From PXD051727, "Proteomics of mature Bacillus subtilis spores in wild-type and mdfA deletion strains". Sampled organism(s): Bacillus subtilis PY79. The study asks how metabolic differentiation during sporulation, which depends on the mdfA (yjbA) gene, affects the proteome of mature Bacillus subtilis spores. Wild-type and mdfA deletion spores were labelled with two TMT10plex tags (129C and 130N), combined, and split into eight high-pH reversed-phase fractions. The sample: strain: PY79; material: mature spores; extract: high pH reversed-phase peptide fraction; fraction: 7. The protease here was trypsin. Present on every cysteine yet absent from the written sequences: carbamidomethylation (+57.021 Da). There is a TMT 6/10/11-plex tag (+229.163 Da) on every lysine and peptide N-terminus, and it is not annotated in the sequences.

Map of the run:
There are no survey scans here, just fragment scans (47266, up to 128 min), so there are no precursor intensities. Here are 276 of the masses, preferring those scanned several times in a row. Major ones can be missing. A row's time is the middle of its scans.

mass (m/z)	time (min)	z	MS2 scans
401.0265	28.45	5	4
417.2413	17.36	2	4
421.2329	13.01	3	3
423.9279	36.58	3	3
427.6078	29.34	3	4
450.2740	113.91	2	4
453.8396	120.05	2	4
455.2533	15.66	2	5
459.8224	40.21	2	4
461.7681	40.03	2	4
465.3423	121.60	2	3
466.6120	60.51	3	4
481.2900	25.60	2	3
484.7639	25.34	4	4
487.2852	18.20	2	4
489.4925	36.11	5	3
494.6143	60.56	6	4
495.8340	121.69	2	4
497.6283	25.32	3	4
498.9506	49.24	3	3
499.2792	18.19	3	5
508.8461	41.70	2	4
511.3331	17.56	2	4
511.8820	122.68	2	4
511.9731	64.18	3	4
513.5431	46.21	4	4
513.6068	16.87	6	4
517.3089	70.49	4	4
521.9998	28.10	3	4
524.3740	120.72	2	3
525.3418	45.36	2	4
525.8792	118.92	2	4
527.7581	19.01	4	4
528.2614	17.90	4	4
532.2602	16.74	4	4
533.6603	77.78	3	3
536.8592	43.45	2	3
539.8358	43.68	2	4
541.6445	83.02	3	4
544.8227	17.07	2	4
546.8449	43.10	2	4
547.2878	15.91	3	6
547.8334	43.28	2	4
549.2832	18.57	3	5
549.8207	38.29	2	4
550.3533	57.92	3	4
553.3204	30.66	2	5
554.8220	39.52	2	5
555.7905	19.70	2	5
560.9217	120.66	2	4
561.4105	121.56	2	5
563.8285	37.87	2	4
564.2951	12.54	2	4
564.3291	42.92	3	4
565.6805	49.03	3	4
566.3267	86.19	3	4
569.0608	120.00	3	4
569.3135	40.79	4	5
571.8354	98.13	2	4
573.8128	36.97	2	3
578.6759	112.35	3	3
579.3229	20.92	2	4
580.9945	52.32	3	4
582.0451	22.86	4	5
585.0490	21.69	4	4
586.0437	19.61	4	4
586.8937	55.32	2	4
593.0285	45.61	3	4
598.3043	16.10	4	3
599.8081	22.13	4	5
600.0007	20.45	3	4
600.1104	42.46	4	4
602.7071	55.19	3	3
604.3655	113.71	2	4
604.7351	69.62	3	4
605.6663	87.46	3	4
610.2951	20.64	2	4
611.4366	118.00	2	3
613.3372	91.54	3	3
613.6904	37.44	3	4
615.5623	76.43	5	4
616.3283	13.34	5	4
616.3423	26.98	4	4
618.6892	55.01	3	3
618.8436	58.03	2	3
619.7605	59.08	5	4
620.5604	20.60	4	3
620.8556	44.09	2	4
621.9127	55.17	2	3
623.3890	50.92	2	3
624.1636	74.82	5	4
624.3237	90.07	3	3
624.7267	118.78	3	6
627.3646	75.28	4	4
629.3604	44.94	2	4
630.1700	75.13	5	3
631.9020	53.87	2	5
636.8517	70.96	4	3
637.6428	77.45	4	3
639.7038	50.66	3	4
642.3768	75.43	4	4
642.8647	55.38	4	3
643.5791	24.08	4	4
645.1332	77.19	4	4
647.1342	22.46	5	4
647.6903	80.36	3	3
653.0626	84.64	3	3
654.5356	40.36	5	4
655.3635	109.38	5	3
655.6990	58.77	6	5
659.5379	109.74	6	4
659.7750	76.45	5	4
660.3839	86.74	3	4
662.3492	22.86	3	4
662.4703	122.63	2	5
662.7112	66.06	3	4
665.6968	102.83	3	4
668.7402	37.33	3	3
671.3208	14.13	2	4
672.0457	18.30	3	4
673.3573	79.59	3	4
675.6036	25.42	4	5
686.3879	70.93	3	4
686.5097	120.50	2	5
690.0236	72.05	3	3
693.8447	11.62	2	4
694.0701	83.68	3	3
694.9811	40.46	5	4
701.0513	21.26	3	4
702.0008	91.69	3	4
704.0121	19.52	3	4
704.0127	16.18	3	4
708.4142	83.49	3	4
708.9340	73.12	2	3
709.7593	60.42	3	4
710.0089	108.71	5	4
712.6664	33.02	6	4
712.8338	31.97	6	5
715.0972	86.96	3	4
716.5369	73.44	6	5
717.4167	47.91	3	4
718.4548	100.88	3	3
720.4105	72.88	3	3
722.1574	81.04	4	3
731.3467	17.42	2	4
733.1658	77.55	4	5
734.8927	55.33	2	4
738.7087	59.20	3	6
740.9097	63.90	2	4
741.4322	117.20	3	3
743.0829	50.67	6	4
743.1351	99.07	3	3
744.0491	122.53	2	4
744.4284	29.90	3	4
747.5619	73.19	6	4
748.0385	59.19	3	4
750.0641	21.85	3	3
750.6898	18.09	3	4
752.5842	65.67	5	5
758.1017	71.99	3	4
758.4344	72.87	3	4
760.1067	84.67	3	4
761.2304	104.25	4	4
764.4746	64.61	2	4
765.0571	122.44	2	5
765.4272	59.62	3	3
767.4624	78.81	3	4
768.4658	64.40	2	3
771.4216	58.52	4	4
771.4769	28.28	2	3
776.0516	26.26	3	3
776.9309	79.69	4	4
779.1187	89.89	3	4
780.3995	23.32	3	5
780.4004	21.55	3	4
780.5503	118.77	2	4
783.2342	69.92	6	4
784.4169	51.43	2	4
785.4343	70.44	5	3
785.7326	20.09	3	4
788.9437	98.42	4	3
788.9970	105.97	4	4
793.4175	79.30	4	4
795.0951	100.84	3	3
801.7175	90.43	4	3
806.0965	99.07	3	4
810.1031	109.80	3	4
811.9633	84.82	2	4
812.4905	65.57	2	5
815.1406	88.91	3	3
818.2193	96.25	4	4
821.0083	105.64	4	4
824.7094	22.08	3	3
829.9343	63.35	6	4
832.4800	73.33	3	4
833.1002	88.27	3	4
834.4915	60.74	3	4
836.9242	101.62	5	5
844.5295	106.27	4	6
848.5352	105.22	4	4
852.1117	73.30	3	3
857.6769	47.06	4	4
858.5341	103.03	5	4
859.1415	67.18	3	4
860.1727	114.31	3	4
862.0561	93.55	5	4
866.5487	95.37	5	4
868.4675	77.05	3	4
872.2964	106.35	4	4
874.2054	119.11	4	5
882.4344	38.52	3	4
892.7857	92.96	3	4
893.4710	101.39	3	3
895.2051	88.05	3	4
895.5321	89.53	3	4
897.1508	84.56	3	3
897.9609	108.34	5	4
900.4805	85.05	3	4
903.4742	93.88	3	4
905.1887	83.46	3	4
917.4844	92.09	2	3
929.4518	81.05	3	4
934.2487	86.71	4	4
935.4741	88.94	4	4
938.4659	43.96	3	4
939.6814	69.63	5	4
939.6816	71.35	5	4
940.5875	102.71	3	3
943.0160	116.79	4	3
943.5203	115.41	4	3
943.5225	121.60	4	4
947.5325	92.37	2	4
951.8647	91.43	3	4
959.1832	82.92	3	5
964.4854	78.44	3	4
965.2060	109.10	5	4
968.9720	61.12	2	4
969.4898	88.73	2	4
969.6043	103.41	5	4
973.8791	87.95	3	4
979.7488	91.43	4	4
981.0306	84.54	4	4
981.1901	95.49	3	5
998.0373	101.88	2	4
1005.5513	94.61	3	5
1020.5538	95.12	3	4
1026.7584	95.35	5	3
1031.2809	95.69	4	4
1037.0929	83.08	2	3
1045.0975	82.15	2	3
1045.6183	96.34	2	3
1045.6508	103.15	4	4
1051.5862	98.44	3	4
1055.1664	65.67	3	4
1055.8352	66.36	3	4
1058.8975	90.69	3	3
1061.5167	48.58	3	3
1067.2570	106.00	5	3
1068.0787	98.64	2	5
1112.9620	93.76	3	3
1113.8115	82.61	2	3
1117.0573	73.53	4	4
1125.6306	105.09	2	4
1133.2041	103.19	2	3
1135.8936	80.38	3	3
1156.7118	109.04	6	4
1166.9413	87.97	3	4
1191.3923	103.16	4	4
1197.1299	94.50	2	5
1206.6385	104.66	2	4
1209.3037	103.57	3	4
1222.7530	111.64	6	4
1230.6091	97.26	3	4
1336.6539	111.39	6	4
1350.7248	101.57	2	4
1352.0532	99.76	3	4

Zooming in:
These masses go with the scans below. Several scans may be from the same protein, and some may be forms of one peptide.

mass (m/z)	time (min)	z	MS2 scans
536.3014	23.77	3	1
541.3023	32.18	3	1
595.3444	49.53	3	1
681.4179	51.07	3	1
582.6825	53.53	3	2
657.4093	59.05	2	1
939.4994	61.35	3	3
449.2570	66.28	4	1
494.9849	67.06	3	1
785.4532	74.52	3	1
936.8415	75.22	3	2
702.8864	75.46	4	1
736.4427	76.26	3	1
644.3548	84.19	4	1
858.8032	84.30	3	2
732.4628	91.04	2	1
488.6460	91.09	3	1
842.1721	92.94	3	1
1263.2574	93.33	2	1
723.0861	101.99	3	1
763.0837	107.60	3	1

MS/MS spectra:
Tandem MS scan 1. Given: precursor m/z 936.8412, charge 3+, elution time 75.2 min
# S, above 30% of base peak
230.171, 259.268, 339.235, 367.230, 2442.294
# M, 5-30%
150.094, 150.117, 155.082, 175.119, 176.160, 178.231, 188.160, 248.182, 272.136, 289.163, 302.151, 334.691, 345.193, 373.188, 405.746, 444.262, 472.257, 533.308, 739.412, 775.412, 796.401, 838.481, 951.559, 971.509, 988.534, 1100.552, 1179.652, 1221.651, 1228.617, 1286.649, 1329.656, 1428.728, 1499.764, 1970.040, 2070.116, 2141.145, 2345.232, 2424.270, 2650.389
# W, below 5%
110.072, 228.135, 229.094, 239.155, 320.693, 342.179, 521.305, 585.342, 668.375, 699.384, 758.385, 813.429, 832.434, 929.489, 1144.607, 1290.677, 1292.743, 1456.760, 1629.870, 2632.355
Sequence: HPGFAVLNNIAVTQEGRPLFENR, almost certain
Annotation:
- 110.072: immonium H
- 155.082: PG internal
- 175.119: y1
- 228.135: LN internal
- 229.094: NN internal
- 230.171: intact tag
- 272.136: y2-NH3
- 289.163: y2
- 302.151: PGF internal
- 334.691: b4++
- 339.235: a1
- 342.179: LNN internal
- 367.230: b1
- 373.188: PGFA internal
- 472.257: PGFAV internal
- 521.305: b3
- 533.308: b8++
- 585.342: PGFAVL internal
- 668.375: b4
- 739.412: b5
- 758.385: y6-NH3
- 775.412: y6
- 838.481: b6
- 929.489: y16++
- 951.559: b7
- 971.509: y8-NH3
- 988.534: y8
- 1100.552: y9-NH3
- 1144.607: y20++
- 1179.652: b9
- 1221.651: y22++
- 1228.617: y10-NH3
- 1292.743: b10
- 1329.656: y11-NH3
- 1428.728: y12-NH3
- 1499.764: y13-NH3
- 1629.870: y14
- 2070.116: y18
- 2141.145: y19
- 2345.232: y21
- 2424.270: y22-H2O
- 2442.294: y22

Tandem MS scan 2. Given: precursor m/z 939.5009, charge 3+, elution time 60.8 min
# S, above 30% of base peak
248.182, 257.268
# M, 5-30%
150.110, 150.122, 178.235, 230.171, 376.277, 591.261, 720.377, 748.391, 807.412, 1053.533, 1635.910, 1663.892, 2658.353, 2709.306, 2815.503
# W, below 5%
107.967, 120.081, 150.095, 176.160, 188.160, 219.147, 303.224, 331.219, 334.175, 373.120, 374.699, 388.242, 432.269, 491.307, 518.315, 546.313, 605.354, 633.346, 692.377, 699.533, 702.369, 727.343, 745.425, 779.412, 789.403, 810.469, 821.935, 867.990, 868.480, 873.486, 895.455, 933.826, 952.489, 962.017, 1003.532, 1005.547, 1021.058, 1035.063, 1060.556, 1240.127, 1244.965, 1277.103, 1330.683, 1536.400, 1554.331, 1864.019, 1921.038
Sequence: unidentified

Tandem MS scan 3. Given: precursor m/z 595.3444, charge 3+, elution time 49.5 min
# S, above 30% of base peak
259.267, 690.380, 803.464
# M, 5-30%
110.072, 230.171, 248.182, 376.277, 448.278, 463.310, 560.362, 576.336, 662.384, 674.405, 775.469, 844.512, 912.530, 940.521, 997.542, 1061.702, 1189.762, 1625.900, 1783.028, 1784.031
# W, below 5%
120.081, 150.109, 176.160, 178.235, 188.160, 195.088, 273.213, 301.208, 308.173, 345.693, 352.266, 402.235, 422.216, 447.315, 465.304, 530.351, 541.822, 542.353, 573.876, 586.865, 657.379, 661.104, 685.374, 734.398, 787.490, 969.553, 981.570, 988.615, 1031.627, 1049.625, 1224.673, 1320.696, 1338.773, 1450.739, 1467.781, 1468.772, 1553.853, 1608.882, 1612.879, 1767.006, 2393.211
Sequence: AFQNLHGINPSK, almost certain
Annotation:
- 110.072: immonium H
- 120.081: immonium F
- 195.088: HG internal
- 230.171: intact tag
- 273.213: a1
- 301.208: b1
- 308.173: LHG internal
- 376.277: y1
- 422.216: NLHG internal
- 448.278: b2
- 463.310: y2
- 542.353: y3-H2O
- 560.362: y3
- 576.336: b3
- 657.379: y4-NH3
- 662.384: a4
- 674.405: y4
- 690.380: b4
- 775.469: a5
- 787.490: y5
- 803.464: b5
- 844.512: y6
- 912.530: a6
- 940.521: b6
- 969.553: a7
- 981.570: y7
- 997.542: b7
- 1224.673: b9
- 1784.031: parent

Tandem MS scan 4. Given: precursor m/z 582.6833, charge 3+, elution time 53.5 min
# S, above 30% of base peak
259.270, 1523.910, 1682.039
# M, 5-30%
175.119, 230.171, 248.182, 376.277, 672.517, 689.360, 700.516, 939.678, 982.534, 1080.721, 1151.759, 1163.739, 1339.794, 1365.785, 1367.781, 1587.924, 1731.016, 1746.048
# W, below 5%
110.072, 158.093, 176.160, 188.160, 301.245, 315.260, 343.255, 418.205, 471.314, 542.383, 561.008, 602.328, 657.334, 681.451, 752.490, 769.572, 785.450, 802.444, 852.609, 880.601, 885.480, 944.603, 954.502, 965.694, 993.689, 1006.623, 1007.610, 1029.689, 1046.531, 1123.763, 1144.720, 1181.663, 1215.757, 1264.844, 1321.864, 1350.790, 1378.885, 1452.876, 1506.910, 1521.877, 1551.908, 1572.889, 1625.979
Sequence: LKPM(ox)ISALGGER, highly likely
Annotation:
- 158.093: y1-NH3
- 175.119: y1
- 230.171: intact tag
- 315.260: a1
- 343.255: b1
- 418.205: y4
- 602.328: y6
- 672.517: a2
- 689.360: y7
- 700.516: b2
- 769.572: a3
- 802.444: y8
- 880.601: b4-CH4SO
- 885.480: y9-CH4SO
- 944.603: b4
- 982.534: y10-CH4SO
- 993.689: b5-CH4SO
- 1046.531: y10
- 1080.721: b6-CH4SO
- 1144.720: b6
- 1151.759: b7-CH4SO
- 1215.757: b7
- 1264.844: b8-CH4SO
- 1321.864: b9-CH4SO
- 1339.794: y11-CH4SO
- 1378.885: b10-CH4SO
- 1746.048: parent

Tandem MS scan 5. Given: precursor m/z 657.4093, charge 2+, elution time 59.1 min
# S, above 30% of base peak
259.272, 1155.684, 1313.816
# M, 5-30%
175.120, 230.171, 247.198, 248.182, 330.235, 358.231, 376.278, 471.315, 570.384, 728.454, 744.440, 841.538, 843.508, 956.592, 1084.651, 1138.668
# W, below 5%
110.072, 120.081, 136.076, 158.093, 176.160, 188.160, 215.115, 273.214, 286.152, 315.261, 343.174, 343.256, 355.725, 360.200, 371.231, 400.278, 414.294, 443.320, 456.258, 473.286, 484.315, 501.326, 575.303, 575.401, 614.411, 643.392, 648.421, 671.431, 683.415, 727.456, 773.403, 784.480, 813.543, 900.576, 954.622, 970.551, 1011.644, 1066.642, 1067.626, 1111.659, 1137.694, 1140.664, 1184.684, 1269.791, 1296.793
Sequence: QIVTGIIGAGR, almost certain
Annotation:
- 158.093: y1-NH3
- 175.120: y1
- 215.115: y2-NH3
- 230.171: intact tag
- 286.152: y3-NH3
- 330.235: a1
- 343.174: y4-NH3
- 358.231: b1
- 360.200: y4
- 371.231: IVTG internal
- 443.320: a2
- 456.258: y5-NH3
- 471.315: b2
- 473.286: y5
- 570.384: b3
- 643.392: y7
- 671.431: b4
- 728.454: b5
- 744.440: y8
- 813.543: a6
- 841.538: b6
- 843.508: y9
- 954.622: b7
- 956.592: y10
- 1011.644: b8
- 1313.816: parent

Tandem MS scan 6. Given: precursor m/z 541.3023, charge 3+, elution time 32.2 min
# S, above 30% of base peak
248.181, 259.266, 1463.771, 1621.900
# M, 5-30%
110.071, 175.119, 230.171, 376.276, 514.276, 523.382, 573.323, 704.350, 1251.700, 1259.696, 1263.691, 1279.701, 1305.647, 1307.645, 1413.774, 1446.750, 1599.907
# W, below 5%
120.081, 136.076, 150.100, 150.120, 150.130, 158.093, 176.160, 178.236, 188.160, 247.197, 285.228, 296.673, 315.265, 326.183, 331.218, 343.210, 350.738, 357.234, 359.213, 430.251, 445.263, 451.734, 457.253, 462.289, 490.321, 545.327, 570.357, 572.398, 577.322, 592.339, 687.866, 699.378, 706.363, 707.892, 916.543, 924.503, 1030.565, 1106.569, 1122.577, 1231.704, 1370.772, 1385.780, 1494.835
Sequence: EAFESEKPAR, highly likely
Annotation:
- 120.081: immonium F
- 158.093: y1-NH3
- 175.119: y1
- 230.171: intact tag
- 326.183: y3-NH3
- 331.218: a1
- 343.210: y3
- 350.738: y4++
- 359.213: b1
- 430.251: b2
- 577.322: b3
- 706.363: b4
- 916.543: y6
- 1251.700: a7
- 1263.691: y9
- 1279.701: b7
- 1621.900: parent

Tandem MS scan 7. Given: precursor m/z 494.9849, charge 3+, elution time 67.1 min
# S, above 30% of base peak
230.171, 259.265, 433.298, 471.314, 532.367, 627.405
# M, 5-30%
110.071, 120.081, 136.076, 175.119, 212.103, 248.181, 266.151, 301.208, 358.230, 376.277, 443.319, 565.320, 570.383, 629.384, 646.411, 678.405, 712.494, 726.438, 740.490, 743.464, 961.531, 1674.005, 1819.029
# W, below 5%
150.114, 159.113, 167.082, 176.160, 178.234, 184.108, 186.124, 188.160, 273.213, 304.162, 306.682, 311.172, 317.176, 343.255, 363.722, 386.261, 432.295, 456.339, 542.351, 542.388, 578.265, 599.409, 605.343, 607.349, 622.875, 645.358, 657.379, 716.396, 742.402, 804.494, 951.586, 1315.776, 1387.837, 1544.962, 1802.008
Sequence: AGIVGLPNVGK, almost certain
Annotation:
- 184.108: PN-CO internal
- 212.103: PN internal
- 230.171: intact tag
- 273.213: a1
- 301.208: b1
- 311.172: PNV internal
- 358.230: b2
- 363.722: y5-NH3++
- 376.277: y1
- 433.298: y2
- 443.319: a3
- 471.314: b3
- 532.367: y3
- 542.388: a4
- 570.383: b4
- 599.409: a5
- 627.405: b5
- 629.384: y4-NH3
- 646.411: y4
- 712.494: a6
- 726.438: y5-NH3
- 740.490: b6
- 743.464: y5
- 951.586: b8

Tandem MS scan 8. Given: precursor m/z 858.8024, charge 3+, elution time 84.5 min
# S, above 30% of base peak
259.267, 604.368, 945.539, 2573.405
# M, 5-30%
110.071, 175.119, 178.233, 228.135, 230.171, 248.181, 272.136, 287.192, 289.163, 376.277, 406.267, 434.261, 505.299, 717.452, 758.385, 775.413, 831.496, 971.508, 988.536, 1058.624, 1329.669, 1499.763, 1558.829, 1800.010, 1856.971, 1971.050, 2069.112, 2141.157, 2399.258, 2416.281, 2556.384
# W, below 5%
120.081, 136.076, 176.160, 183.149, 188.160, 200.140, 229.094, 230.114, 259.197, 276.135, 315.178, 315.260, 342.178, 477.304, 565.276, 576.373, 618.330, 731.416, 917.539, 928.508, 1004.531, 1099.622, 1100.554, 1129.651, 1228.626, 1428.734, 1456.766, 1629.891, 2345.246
Against scan 1, the neutral mass is about 234.12 Da lighter. Shared peaks include that scan's y1, y2, y6, y8, y14 and y19. Moved by the same mass: that scan's b3 to 287.192 (b1 here), b4 to 434.261 (b2 here), b5 to 505.299 (b3 here), b6 to 604.368 (b4 here), b7 to 717.452 (b5 here).
Sequence: GFAVLNNIAVTQEGRPLFENR, almost certain
Annotation:
- 120.081: immonium F
- 175.119: y1
- 200.140: LN-CO internal
- 228.135: LN internal
- 229.094: NN internal
- 230.114: TQ internal
- 230.171: intact tag
- 259.197: a1
- 272.136: y2-NH3
- 287.192: b1
- 289.163: y2
- 342.178: LNN internal
- 406.267: a2
- 434.261: b2
- 477.304: a3
- 505.299: b3
- 565.276: y4
- 576.373: a4
- 604.368: b4
- 717.452: b5
- 758.385: y6-NH3
- 775.413: y6
- 831.496: b6
- 917.539: a7
- 928.508: b7-NH3
- 945.539: b7
- 971.508: y8-NH3
- 988.536: y8
- 1058.624: b8
- 1100.554: y9-NH3
- 1129.651: b9
- 1329.669: y11-NH3
- 1428.734: y12-NH3
- 1499.763: y13-NH3
- 1629.891: y14
- 1800.010: b15
- 1971.050: y17
- 2141.157: y19

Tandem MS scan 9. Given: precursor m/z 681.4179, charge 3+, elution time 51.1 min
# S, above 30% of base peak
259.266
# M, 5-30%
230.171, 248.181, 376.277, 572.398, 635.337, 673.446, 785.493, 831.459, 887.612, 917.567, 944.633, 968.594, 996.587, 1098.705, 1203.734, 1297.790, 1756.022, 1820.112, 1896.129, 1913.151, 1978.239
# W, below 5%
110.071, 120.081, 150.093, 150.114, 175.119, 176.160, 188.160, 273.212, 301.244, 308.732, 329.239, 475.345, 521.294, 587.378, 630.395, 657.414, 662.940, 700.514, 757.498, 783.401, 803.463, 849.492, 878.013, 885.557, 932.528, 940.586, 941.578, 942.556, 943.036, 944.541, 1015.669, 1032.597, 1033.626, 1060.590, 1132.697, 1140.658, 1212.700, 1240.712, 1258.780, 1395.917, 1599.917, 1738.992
Sequence: YAGNPVIPNPGKK, highly likely
Annotation:
- 230.171: intact tag
- 376.277: y1
- 521.294: b3
- 635.337: b4
- 803.463: a6
- 831.459: b6
- 887.612: y4
- 944.541: b7
- 1098.705: y6

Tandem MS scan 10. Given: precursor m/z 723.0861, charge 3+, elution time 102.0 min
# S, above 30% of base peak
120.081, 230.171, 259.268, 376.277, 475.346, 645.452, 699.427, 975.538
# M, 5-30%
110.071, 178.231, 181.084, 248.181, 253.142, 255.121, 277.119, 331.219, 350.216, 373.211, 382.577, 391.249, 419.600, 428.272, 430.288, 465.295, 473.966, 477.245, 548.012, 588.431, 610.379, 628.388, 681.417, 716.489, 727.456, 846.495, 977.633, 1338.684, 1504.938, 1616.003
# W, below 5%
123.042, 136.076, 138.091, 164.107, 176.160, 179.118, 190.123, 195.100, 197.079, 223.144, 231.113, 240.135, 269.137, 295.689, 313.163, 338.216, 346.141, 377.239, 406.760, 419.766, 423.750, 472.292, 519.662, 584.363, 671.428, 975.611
Sequence: TVPTAFEFTDIAGIVK, almost certain
Annotation:
- 120.081: immonium F
- 230.171: intact tag
- 277.119: FE internal
- 331.219: b1
- 376.277: y1
- 430.288: b2
- 475.346: y2
- 588.431: y3
- 610.379: b4-H2O
- 628.388: b4
- 645.452: y4
- 671.428: a5
- 681.417: b5-H2O
- 699.427: b5
- 716.489: y5
- 846.495: b6
- 975.538: b7
- 1338.684: b10

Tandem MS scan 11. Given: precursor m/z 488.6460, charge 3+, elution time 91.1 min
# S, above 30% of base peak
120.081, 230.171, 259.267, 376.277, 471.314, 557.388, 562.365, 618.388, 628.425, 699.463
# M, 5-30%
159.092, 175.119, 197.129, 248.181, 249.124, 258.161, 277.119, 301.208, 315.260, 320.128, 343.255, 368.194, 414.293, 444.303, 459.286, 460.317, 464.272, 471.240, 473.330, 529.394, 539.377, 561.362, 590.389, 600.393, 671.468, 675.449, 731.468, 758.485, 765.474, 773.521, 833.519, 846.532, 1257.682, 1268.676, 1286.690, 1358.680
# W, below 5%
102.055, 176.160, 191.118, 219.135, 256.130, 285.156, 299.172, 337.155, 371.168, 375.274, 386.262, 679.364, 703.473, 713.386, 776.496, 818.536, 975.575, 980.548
Sequence: LTLAAFELK, almost certain
Annotation:
- 102.055: immonium E
- 120.081: immonium F
- 230.171: intact tag
- 249.124: FE-CO internal
- 277.119: FE internal
- 315.260: a1
- 343.255: b1
- 376.277: y1
- 444.303: b2
- 529.394: a3
- 539.377: b3-H2O
- 557.388: b3
- 600.393: y3-H2O
- 628.425: b4
- 671.468: a5
- 699.463: b5
- 765.474: y4
- 818.536: a6
- 846.532: b6
- 975.575: b7

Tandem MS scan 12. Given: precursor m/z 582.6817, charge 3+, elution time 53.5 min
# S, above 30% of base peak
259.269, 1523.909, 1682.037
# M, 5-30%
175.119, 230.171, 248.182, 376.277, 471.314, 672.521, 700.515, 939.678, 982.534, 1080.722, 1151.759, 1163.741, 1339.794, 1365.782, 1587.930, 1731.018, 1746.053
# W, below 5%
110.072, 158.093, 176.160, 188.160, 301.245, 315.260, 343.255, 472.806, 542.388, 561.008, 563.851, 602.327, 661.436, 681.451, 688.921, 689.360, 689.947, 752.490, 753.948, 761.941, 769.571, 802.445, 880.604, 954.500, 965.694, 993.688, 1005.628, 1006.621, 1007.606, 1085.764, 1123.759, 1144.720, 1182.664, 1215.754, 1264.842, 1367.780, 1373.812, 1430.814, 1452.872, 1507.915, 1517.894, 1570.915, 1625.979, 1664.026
The same precursor as scan 4 and at about the same time. The peaks in common include scan 4's b1, b2, b6, b7, y1, y6, y7 and y8.
Sequence: LKPM(ox)ISALGGER, highly likely
Annotation:
- 158.093: y1-NH3
- 175.119: y1
- 230.171: intact tag
- 315.260: a1
- 343.255: b1
- 472.806: b4++
- 602.327: y6
- 672.521: a2
- 689.360: y7
- 700.515: b2
- 769.571: a3
- 802.445: y8
- 880.604: b4-CH4SO
- 982.534: y10-CH4SO
- 993.688: b5-CH4SO
- 1080.722: b6-CH4SO
- 1144.720: b6
- 1151.759: b7-CH4SO
- 1215.754: b7
- 1264.842: b8-CH4SO
- 1339.794: y11-CH4SO

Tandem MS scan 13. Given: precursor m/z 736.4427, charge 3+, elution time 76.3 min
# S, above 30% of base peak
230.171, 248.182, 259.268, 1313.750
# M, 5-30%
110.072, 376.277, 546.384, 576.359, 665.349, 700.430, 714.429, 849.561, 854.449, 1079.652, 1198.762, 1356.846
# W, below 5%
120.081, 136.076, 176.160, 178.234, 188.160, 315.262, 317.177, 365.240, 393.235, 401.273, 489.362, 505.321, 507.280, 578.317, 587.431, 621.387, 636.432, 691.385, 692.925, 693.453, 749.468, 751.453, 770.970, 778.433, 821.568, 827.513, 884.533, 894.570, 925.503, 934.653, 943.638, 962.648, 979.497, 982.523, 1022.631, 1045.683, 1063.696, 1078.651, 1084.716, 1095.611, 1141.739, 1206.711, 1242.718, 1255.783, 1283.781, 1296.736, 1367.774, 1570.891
Sequence: KVYITYGTADFLK as its M+1 isotope, almost certain
Annotation:
- 120.081: immonium F
- 136.076: immonium Y
- 230.171: intact tag
- 376.277: y1
- 489.362: y2
- 587.431: b1
- 636.432: y3
- 692.925: b8++
- 751.453: y4
- 821.568: a3
- 849.561: b3
- 934.653: a4
- 962.648: b4
- 1045.683: b5-H2O
- 1063.696: b5
- 1255.783: a7
- 1283.781: b7
- 1570.891: b10

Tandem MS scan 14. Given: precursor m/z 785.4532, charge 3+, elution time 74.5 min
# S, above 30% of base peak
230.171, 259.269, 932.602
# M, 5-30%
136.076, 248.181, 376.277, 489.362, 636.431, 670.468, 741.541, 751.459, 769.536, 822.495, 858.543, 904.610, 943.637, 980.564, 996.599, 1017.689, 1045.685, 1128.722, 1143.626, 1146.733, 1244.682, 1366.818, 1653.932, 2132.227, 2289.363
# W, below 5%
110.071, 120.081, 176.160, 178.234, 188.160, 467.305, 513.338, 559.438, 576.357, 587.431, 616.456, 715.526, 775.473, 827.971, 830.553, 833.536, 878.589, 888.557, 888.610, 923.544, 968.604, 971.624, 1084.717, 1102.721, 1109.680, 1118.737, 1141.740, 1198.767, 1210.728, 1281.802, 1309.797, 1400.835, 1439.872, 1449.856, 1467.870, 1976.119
Sequence: M(ox)KVYITYGTADFLK as its M+1 isotope, almost certain
Annotation:
- 120.081: immonium F
- 136.076: immonium Y
- 230.171: intact tag
- 376.277: y1
- 489.362: y2
- 636.431: y3
- 670.468: b2-CH4SO
- 751.459: y4
- 769.536: b3-CH4SO
- 822.495: y5
- 833.536: b3
- 923.544: y6
- 932.602: b4-CH4SO
- 968.604: a4
- 980.564: y7
- 996.599: b4
- 1045.685: b5-CH4SO
- 1109.680: b5
- 1143.626: y8
- 1146.733: b6-CH4SO
- 1210.728: b6
- 1244.682: y9
- 1309.797: b7-CH4SO
- 1366.818: b8-CH4SO
- 1467.870: b9-CH4SO
- 1653.932: b11-CH4SO

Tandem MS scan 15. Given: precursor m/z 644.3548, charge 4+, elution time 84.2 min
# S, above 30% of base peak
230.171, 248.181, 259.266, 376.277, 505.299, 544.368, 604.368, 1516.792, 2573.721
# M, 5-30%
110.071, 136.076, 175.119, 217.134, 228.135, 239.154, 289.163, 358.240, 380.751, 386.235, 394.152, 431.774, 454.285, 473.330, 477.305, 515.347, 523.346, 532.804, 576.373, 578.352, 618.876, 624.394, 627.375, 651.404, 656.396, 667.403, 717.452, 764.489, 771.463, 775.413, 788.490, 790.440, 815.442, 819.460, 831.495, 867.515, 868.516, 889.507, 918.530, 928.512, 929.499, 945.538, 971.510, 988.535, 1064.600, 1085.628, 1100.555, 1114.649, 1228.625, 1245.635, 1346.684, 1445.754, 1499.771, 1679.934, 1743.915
The same neutral mass as scan 8, in a different charge state and at about the same time. Shared peaks include that scan's b4, b5, b6, b7, y1, y2, y6 and y8.
Sequence: GFAVLNNIAVTQEGRPLFENR, almost certain
Annotation:
- 175.119: y1
- 230.171: intact tag
- 289.163: y2
- 477.305: a3
- 505.299: b3
- 576.373: a4
- 604.368: b4
- 717.452: b5
- 775.413: y6
- 815.442: y14++
- 831.495: b6
- 928.512: b7-NH3
- 945.538: b7
- 971.510: y8-NH3
- 988.535: y8
- 1100.555: y9-NH3
- 1245.635: y10
- 1346.684: y11
- 1445.754: y12
- 1499.771: y13-NH3
- 1516.792: y13
- 1743.915: y15

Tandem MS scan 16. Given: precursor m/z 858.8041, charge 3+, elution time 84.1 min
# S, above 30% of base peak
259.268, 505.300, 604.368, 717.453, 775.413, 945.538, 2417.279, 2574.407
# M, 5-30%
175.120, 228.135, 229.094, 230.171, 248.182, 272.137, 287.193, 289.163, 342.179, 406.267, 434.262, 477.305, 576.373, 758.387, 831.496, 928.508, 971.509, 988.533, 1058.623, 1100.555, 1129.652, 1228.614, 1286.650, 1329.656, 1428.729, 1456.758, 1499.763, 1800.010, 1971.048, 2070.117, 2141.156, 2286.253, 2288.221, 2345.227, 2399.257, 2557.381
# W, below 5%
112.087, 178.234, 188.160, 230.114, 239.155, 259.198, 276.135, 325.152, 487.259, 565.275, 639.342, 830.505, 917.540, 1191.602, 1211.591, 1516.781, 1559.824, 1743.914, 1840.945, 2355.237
The same neutral mass as scan 15, in a different charge state and at about the same time. Shared peaks include that scan's b6, b7, y1, y2, y6, y8, y13 and y15.
Sequence: GFAVLNNIAVTQEGRPLFENR, almost certain
Annotation:
- 112.087: immonium R-NH3
- 175.120: y1
- 228.135: LN internal
- 229.094: NN internal
- 230.114: TQ internal
- 230.171: intact tag
- 259.198: a1
- 272.137: y2-NH3
- 287.193: b1
- 289.163: y2
- 342.179: LNN internal
- 406.267: a2
- 434.262: b2
- 477.305: a3
- 487.259: PLFE internal
- 505.300: b3
- 565.275: y4
- 576.373: a4
- 604.368: b4
- 717.453: b5
- 758.387: y6-NH3
- 775.413: y6
- 831.496: b6
- 917.540: a7
- 928.508: b7-NH3
- 945.538: b7
- 971.509: y8-NH3
- 988.533: y8
- 1058.623: b8
- 1100.555: y9-NH3
- 1129.652: b9
- 1228.614: y10-NH3
- 1329.656: y11-NH3
- 1428.729: y12-NH3
- 1499.763: y13-NH3
- 1516.781: y13
- 1743.914: y15
- 1800.010: b15
- 1840.945: y16-NH3
- 1971.048: y17
- 2070.117: y18
- 2141.156: y19
- 2286.253: b19
- 2288.221: y20
- 2574.407: parent

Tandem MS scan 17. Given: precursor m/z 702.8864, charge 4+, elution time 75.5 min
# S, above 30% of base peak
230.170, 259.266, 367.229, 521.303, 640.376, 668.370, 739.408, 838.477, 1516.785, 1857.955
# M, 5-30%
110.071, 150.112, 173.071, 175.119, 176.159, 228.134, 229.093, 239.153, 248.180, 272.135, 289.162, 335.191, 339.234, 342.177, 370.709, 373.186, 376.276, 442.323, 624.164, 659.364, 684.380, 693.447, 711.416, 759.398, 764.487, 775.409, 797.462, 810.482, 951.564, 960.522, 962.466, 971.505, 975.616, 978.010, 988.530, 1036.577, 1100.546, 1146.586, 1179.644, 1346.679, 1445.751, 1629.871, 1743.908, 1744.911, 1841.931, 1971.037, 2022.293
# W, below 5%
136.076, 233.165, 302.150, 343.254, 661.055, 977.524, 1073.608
Same neutral mass as scan 1, at another charge and at about the same time. Recurring here: that scan's b6, b7, b9, y1, y2, y6, y8 and y14.
Sequence: HPGFAVLNNIAVTQEGRPLFENR, almost certain
Annotation:
- 110.071: immonium H
- 175.119: y1
- 228.134: LN internal
- 229.093: NN internal
- 230.170: intact tag
- 272.135: y2-NH3
- 289.162: y2
- 302.150: PGF internal
- 339.234: a1
- 342.177: LNN internal
- 367.229: b1
- 373.186: PGFA internal
- 521.303: b3
- 640.376: a4
- 668.370: b4
- 711.416: a5
- 739.408: b5
- 775.409: y6
- 810.482: a6
- 838.477: b6
- 951.564: b7
- 971.505: y8-NH3
- 988.530: y8
- 1100.546: y9-NH3
- 1179.644: b9
- 1346.679: y11
- 1445.751: y12
- 1516.785: y13
- 1629.871: y14
- 1743.908: y15
- 1744.911: y15 isotope
- 1857.955: y16
- 1971.037: y17

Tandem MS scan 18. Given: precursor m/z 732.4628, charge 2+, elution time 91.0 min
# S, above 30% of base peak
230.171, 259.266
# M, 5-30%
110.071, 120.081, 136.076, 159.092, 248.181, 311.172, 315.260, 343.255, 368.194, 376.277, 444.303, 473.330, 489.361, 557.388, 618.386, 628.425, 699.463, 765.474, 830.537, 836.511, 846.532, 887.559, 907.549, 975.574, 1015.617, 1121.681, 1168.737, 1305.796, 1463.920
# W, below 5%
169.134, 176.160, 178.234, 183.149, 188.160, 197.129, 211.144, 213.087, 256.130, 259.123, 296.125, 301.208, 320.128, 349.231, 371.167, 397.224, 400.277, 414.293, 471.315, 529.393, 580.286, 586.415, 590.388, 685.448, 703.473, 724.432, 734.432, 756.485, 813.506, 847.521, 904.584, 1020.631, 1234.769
The same neutral mass as scan 11, in a different charge state and at about the same time. Recurring here: that scan's b2, b3, b4, b5, b6, b7, y1 and y4.
Sequence: LTLAAFELK, almost certain
Annotation:
- 120.081: immonium F
- 230.171: intact tag
- 315.260: a1
- 343.255: b1
- 376.277: y1
- 444.303: b2
- 489.361: y2
- 529.393: a3
- 557.388: b3
- 628.425: b4
- 699.463: b5
- 765.474: y4
- 836.511: y5
- 846.532: b6
- 907.549: y6
- 975.574: b7
- 1020.631: y7
- 1121.681: y8
- 1463.920: parent

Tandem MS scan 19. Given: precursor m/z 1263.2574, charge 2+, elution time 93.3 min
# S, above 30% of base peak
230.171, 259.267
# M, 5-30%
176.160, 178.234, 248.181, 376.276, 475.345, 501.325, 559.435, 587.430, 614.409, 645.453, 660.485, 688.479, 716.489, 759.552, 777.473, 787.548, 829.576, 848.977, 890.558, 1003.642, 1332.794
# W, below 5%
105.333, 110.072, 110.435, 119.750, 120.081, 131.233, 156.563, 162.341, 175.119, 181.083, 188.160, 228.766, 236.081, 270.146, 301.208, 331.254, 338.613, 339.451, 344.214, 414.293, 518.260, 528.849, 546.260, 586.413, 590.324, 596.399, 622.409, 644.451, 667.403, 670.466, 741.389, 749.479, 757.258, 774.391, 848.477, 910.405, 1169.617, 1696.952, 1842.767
Sequence: KTVPTAFEFTDIAGIVK as its M+1 isotope, almost certain
Annotation:
- 120.081: immonium F
- 230.171: intact tag
- 270.146: PTA internal
- 376.276: y1
- 475.345: y2
- 546.260: PTAFE internal
- 559.435: a1
- 587.430: b1
- 645.453: y4
- 660.485: a2
- 670.466: b2-H2O
- 688.479: b2
- 716.489: y5
- 759.552: a3
- 787.548: b3
- 829.576: y6
- 848.477: b11++
- 848.977: b11++ isotope
- 1332.794: b8

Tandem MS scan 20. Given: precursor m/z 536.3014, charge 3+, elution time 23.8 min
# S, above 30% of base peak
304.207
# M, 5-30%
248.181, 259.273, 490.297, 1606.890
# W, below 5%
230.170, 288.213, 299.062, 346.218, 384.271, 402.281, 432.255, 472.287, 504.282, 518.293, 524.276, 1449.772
Sequence: no reliable match

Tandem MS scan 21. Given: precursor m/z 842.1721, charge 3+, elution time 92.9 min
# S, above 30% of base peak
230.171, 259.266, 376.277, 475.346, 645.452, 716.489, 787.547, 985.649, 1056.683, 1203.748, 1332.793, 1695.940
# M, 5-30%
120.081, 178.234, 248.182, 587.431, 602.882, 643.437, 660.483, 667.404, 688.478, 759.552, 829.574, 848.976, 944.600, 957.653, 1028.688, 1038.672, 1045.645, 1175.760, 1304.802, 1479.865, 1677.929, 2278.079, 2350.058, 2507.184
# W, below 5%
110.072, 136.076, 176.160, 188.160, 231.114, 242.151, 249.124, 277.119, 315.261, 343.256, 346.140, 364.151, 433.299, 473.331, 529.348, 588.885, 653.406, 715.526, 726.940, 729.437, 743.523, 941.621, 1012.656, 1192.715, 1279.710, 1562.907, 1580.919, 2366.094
Compared with scan 10, the neutral mass is about 357.26 Da heavier. Shared peaks include that scan's y1, y2, y4 and y5. Shifted by that mass: scan 10's b1 to 688.478 (b2 here), b2 to 787.547 (b3 here), b4 to 985.649 (b5 here), b5 to 1056.683 (b6 here), b6 to 1203.748 (b7 here).
Sequence: KTVPTAFEFTDIAGIVK, almost certain
Annotation:
- 120.081: immonium F
- 230.171: intact tag
- 231.114: FT-H2O internal
- 242.151: IAG internal
- 249.124: FT internal
- 277.119: FE internal
- 346.140: FTD-H2O internal
- 364.151: FTD internal
- 376.277: y1
- 475.346: y2
- 587.431: b1
- 645.452: y4
- 660.483: a2
- 688.478: b2
- 716.489: y5
- 759.552: a3
- 787.547: b3
- 829.574: y6
- 944.600: y7
- 957.653: a5
- 985.649: b5
- 1028.688: a6
- 1038.672: b6-H2O
- 1045.645: y8
- 1056.683: b6
- 1175.760: a7
- 1192.715: y9
- 1203.748: b7
- 1304.802: a8
- 1332.793: b8
- 1479.865: b9
- 1562.907: b10-H2O
- 1580.919: b10
- 1677.929: b11-H2O
- 1695.940: b11

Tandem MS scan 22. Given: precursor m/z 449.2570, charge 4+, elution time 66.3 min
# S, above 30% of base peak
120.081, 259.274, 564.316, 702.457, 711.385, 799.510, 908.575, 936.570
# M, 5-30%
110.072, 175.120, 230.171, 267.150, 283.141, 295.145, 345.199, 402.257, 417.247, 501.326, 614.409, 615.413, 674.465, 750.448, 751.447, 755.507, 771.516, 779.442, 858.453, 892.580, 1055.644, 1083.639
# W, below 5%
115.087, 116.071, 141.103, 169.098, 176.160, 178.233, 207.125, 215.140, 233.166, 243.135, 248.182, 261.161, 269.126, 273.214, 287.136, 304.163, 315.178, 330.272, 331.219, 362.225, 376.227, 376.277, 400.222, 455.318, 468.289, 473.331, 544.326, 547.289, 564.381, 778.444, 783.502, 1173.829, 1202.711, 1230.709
Sequence: DKPHFFFLER, almost certain
Annotation:
- 110.072: immonium H
- 120.081: immonium F
- 175.120: y1
- 215.140: LE-CO internal
- 230.171: intact tag
- 233.166: FL-CO internal
- 243.135: LE internal
- 261.161: FL internal
- 267.150: FF-CO internal
- 287.136: y2-NH3
- 295.145: FF internal
- 304.163: y2
- 345.199: b1
- 400.222: y3-NH3
- 417.247: y3
- 455.318: KP internal
- 547.289: y4-NH3
- 564.316: y4
- 674.465: a2
- 702.457: b2
- 711.385: y5
- 771.516: a3
- 799.510: b3
- 858.453: y6
- 908.575: a4
- 936.570: b4
- 1055.644: a5
- 1083.639: b5
- 1202.711: a6
- 1230.709: b6

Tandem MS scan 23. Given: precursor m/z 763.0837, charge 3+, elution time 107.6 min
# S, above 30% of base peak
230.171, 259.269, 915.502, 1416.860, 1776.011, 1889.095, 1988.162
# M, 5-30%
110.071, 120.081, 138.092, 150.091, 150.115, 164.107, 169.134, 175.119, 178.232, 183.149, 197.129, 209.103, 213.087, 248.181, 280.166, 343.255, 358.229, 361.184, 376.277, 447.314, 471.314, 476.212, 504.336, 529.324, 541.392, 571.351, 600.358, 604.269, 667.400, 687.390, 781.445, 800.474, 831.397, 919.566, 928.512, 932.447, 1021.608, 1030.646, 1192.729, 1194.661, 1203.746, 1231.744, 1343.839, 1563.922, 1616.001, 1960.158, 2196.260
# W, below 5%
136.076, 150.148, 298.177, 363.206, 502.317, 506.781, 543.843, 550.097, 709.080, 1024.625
Sequence: QIESLDPLSFFNYGAK, almost certain
Annotation:
- 120.081: immonium F
- 136.076: immonium Y
- 230.171: intact tag
- 280.166: PLS-H2O internal
- 298.177: PLS internal
- 358.229: b1
- 376.277: y1
- 447.314: y2
- 471.314: b2
- 504.336: y3
- 600.358: b3
- 667.400: y4
- 687.390: b4
- 781.445: y5
- 800.474: b5
- 915.502: b6
- 928.512: y6
- 1194.661: b9-H2O

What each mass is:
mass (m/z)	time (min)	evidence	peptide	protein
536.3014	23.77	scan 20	unassigned	-
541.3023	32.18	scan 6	EAFESEKPAR	ychF
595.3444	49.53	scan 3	AFQNLHGINPSK	ydeE
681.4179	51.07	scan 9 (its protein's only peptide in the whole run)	YAGNPVIPNPGKK	sacC (rests on one peptide)
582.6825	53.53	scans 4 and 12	LKPM(ox)ISALGGER	menF
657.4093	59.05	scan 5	QIVTGIIGAGR	yrbE
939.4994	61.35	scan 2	unassigned	-
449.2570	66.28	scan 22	DKPHFFFLER	yrbE
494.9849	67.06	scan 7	AGIVGLPNVGK	ychF
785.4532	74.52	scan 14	M(ox)KVYITYGTADFLK as its M+1 isotope	hmoB
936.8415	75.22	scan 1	HPGFAVLNNIAVTQEGRPLFENR	hmoB
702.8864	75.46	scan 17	HPGFAVLNNIAVTQEGRPLFENR	hmoB
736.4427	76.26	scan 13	KVYITYGTADFLK as its M+1 isotope	hmoB
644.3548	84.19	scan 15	GFAVLNNIAVTQEGRPLFENR	hmoB
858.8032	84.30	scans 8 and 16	GFAVLNNIAVTQEGRPLFENR	hmoB
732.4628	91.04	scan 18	LTLAAFELK	ydeE
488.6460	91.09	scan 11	LTLAAFELK	ydeE
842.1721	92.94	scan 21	KTVPTAFEFTDIAGIVK	ychF
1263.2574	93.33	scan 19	KTVPTAFEFTDIAGIVK as its M+1 isotope	ychF
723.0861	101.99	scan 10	TVPTAFEFTDIAGIVK	ychF
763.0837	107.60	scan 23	QIESLDPLSFFNYGAK	menF

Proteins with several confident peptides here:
- Scans 1, 8, 13, 14, 15, 16 and 17: 4 peptides of Heme-degrading monooxygenase HmoB (hmoB, P38049). These scans cover residues 1-14 and 63-85 of its 166 residues.
- Scans 3, 11 and 18: 2 peptides of Uncharacterized HTH-type transcriptional regulator YdeE (ydeE, P96662). These scans cover residues 59-67 and 91-102 of its 290 residues.
- Scans 4, 12 and 23: 2 peptides of Isochorismate synthase MenF (menF, P23973). These scans cover residues 34-49 and 459-470 of its 471 residues.
- Scans 5 and 22: 2 peptides of Uncharacterized oxidoreductase YrbE (yrbE, O05389). These scans cover residues 4-14 and 273-282 of its 341 residues.
- Scans 6, 7, 10, 19 and 21: 4 peptides of Ribosome-binding ATPase YchF (ychF, P37518). These scans cover residues 5-15, 62-78 and 170-179 of its 366 residues.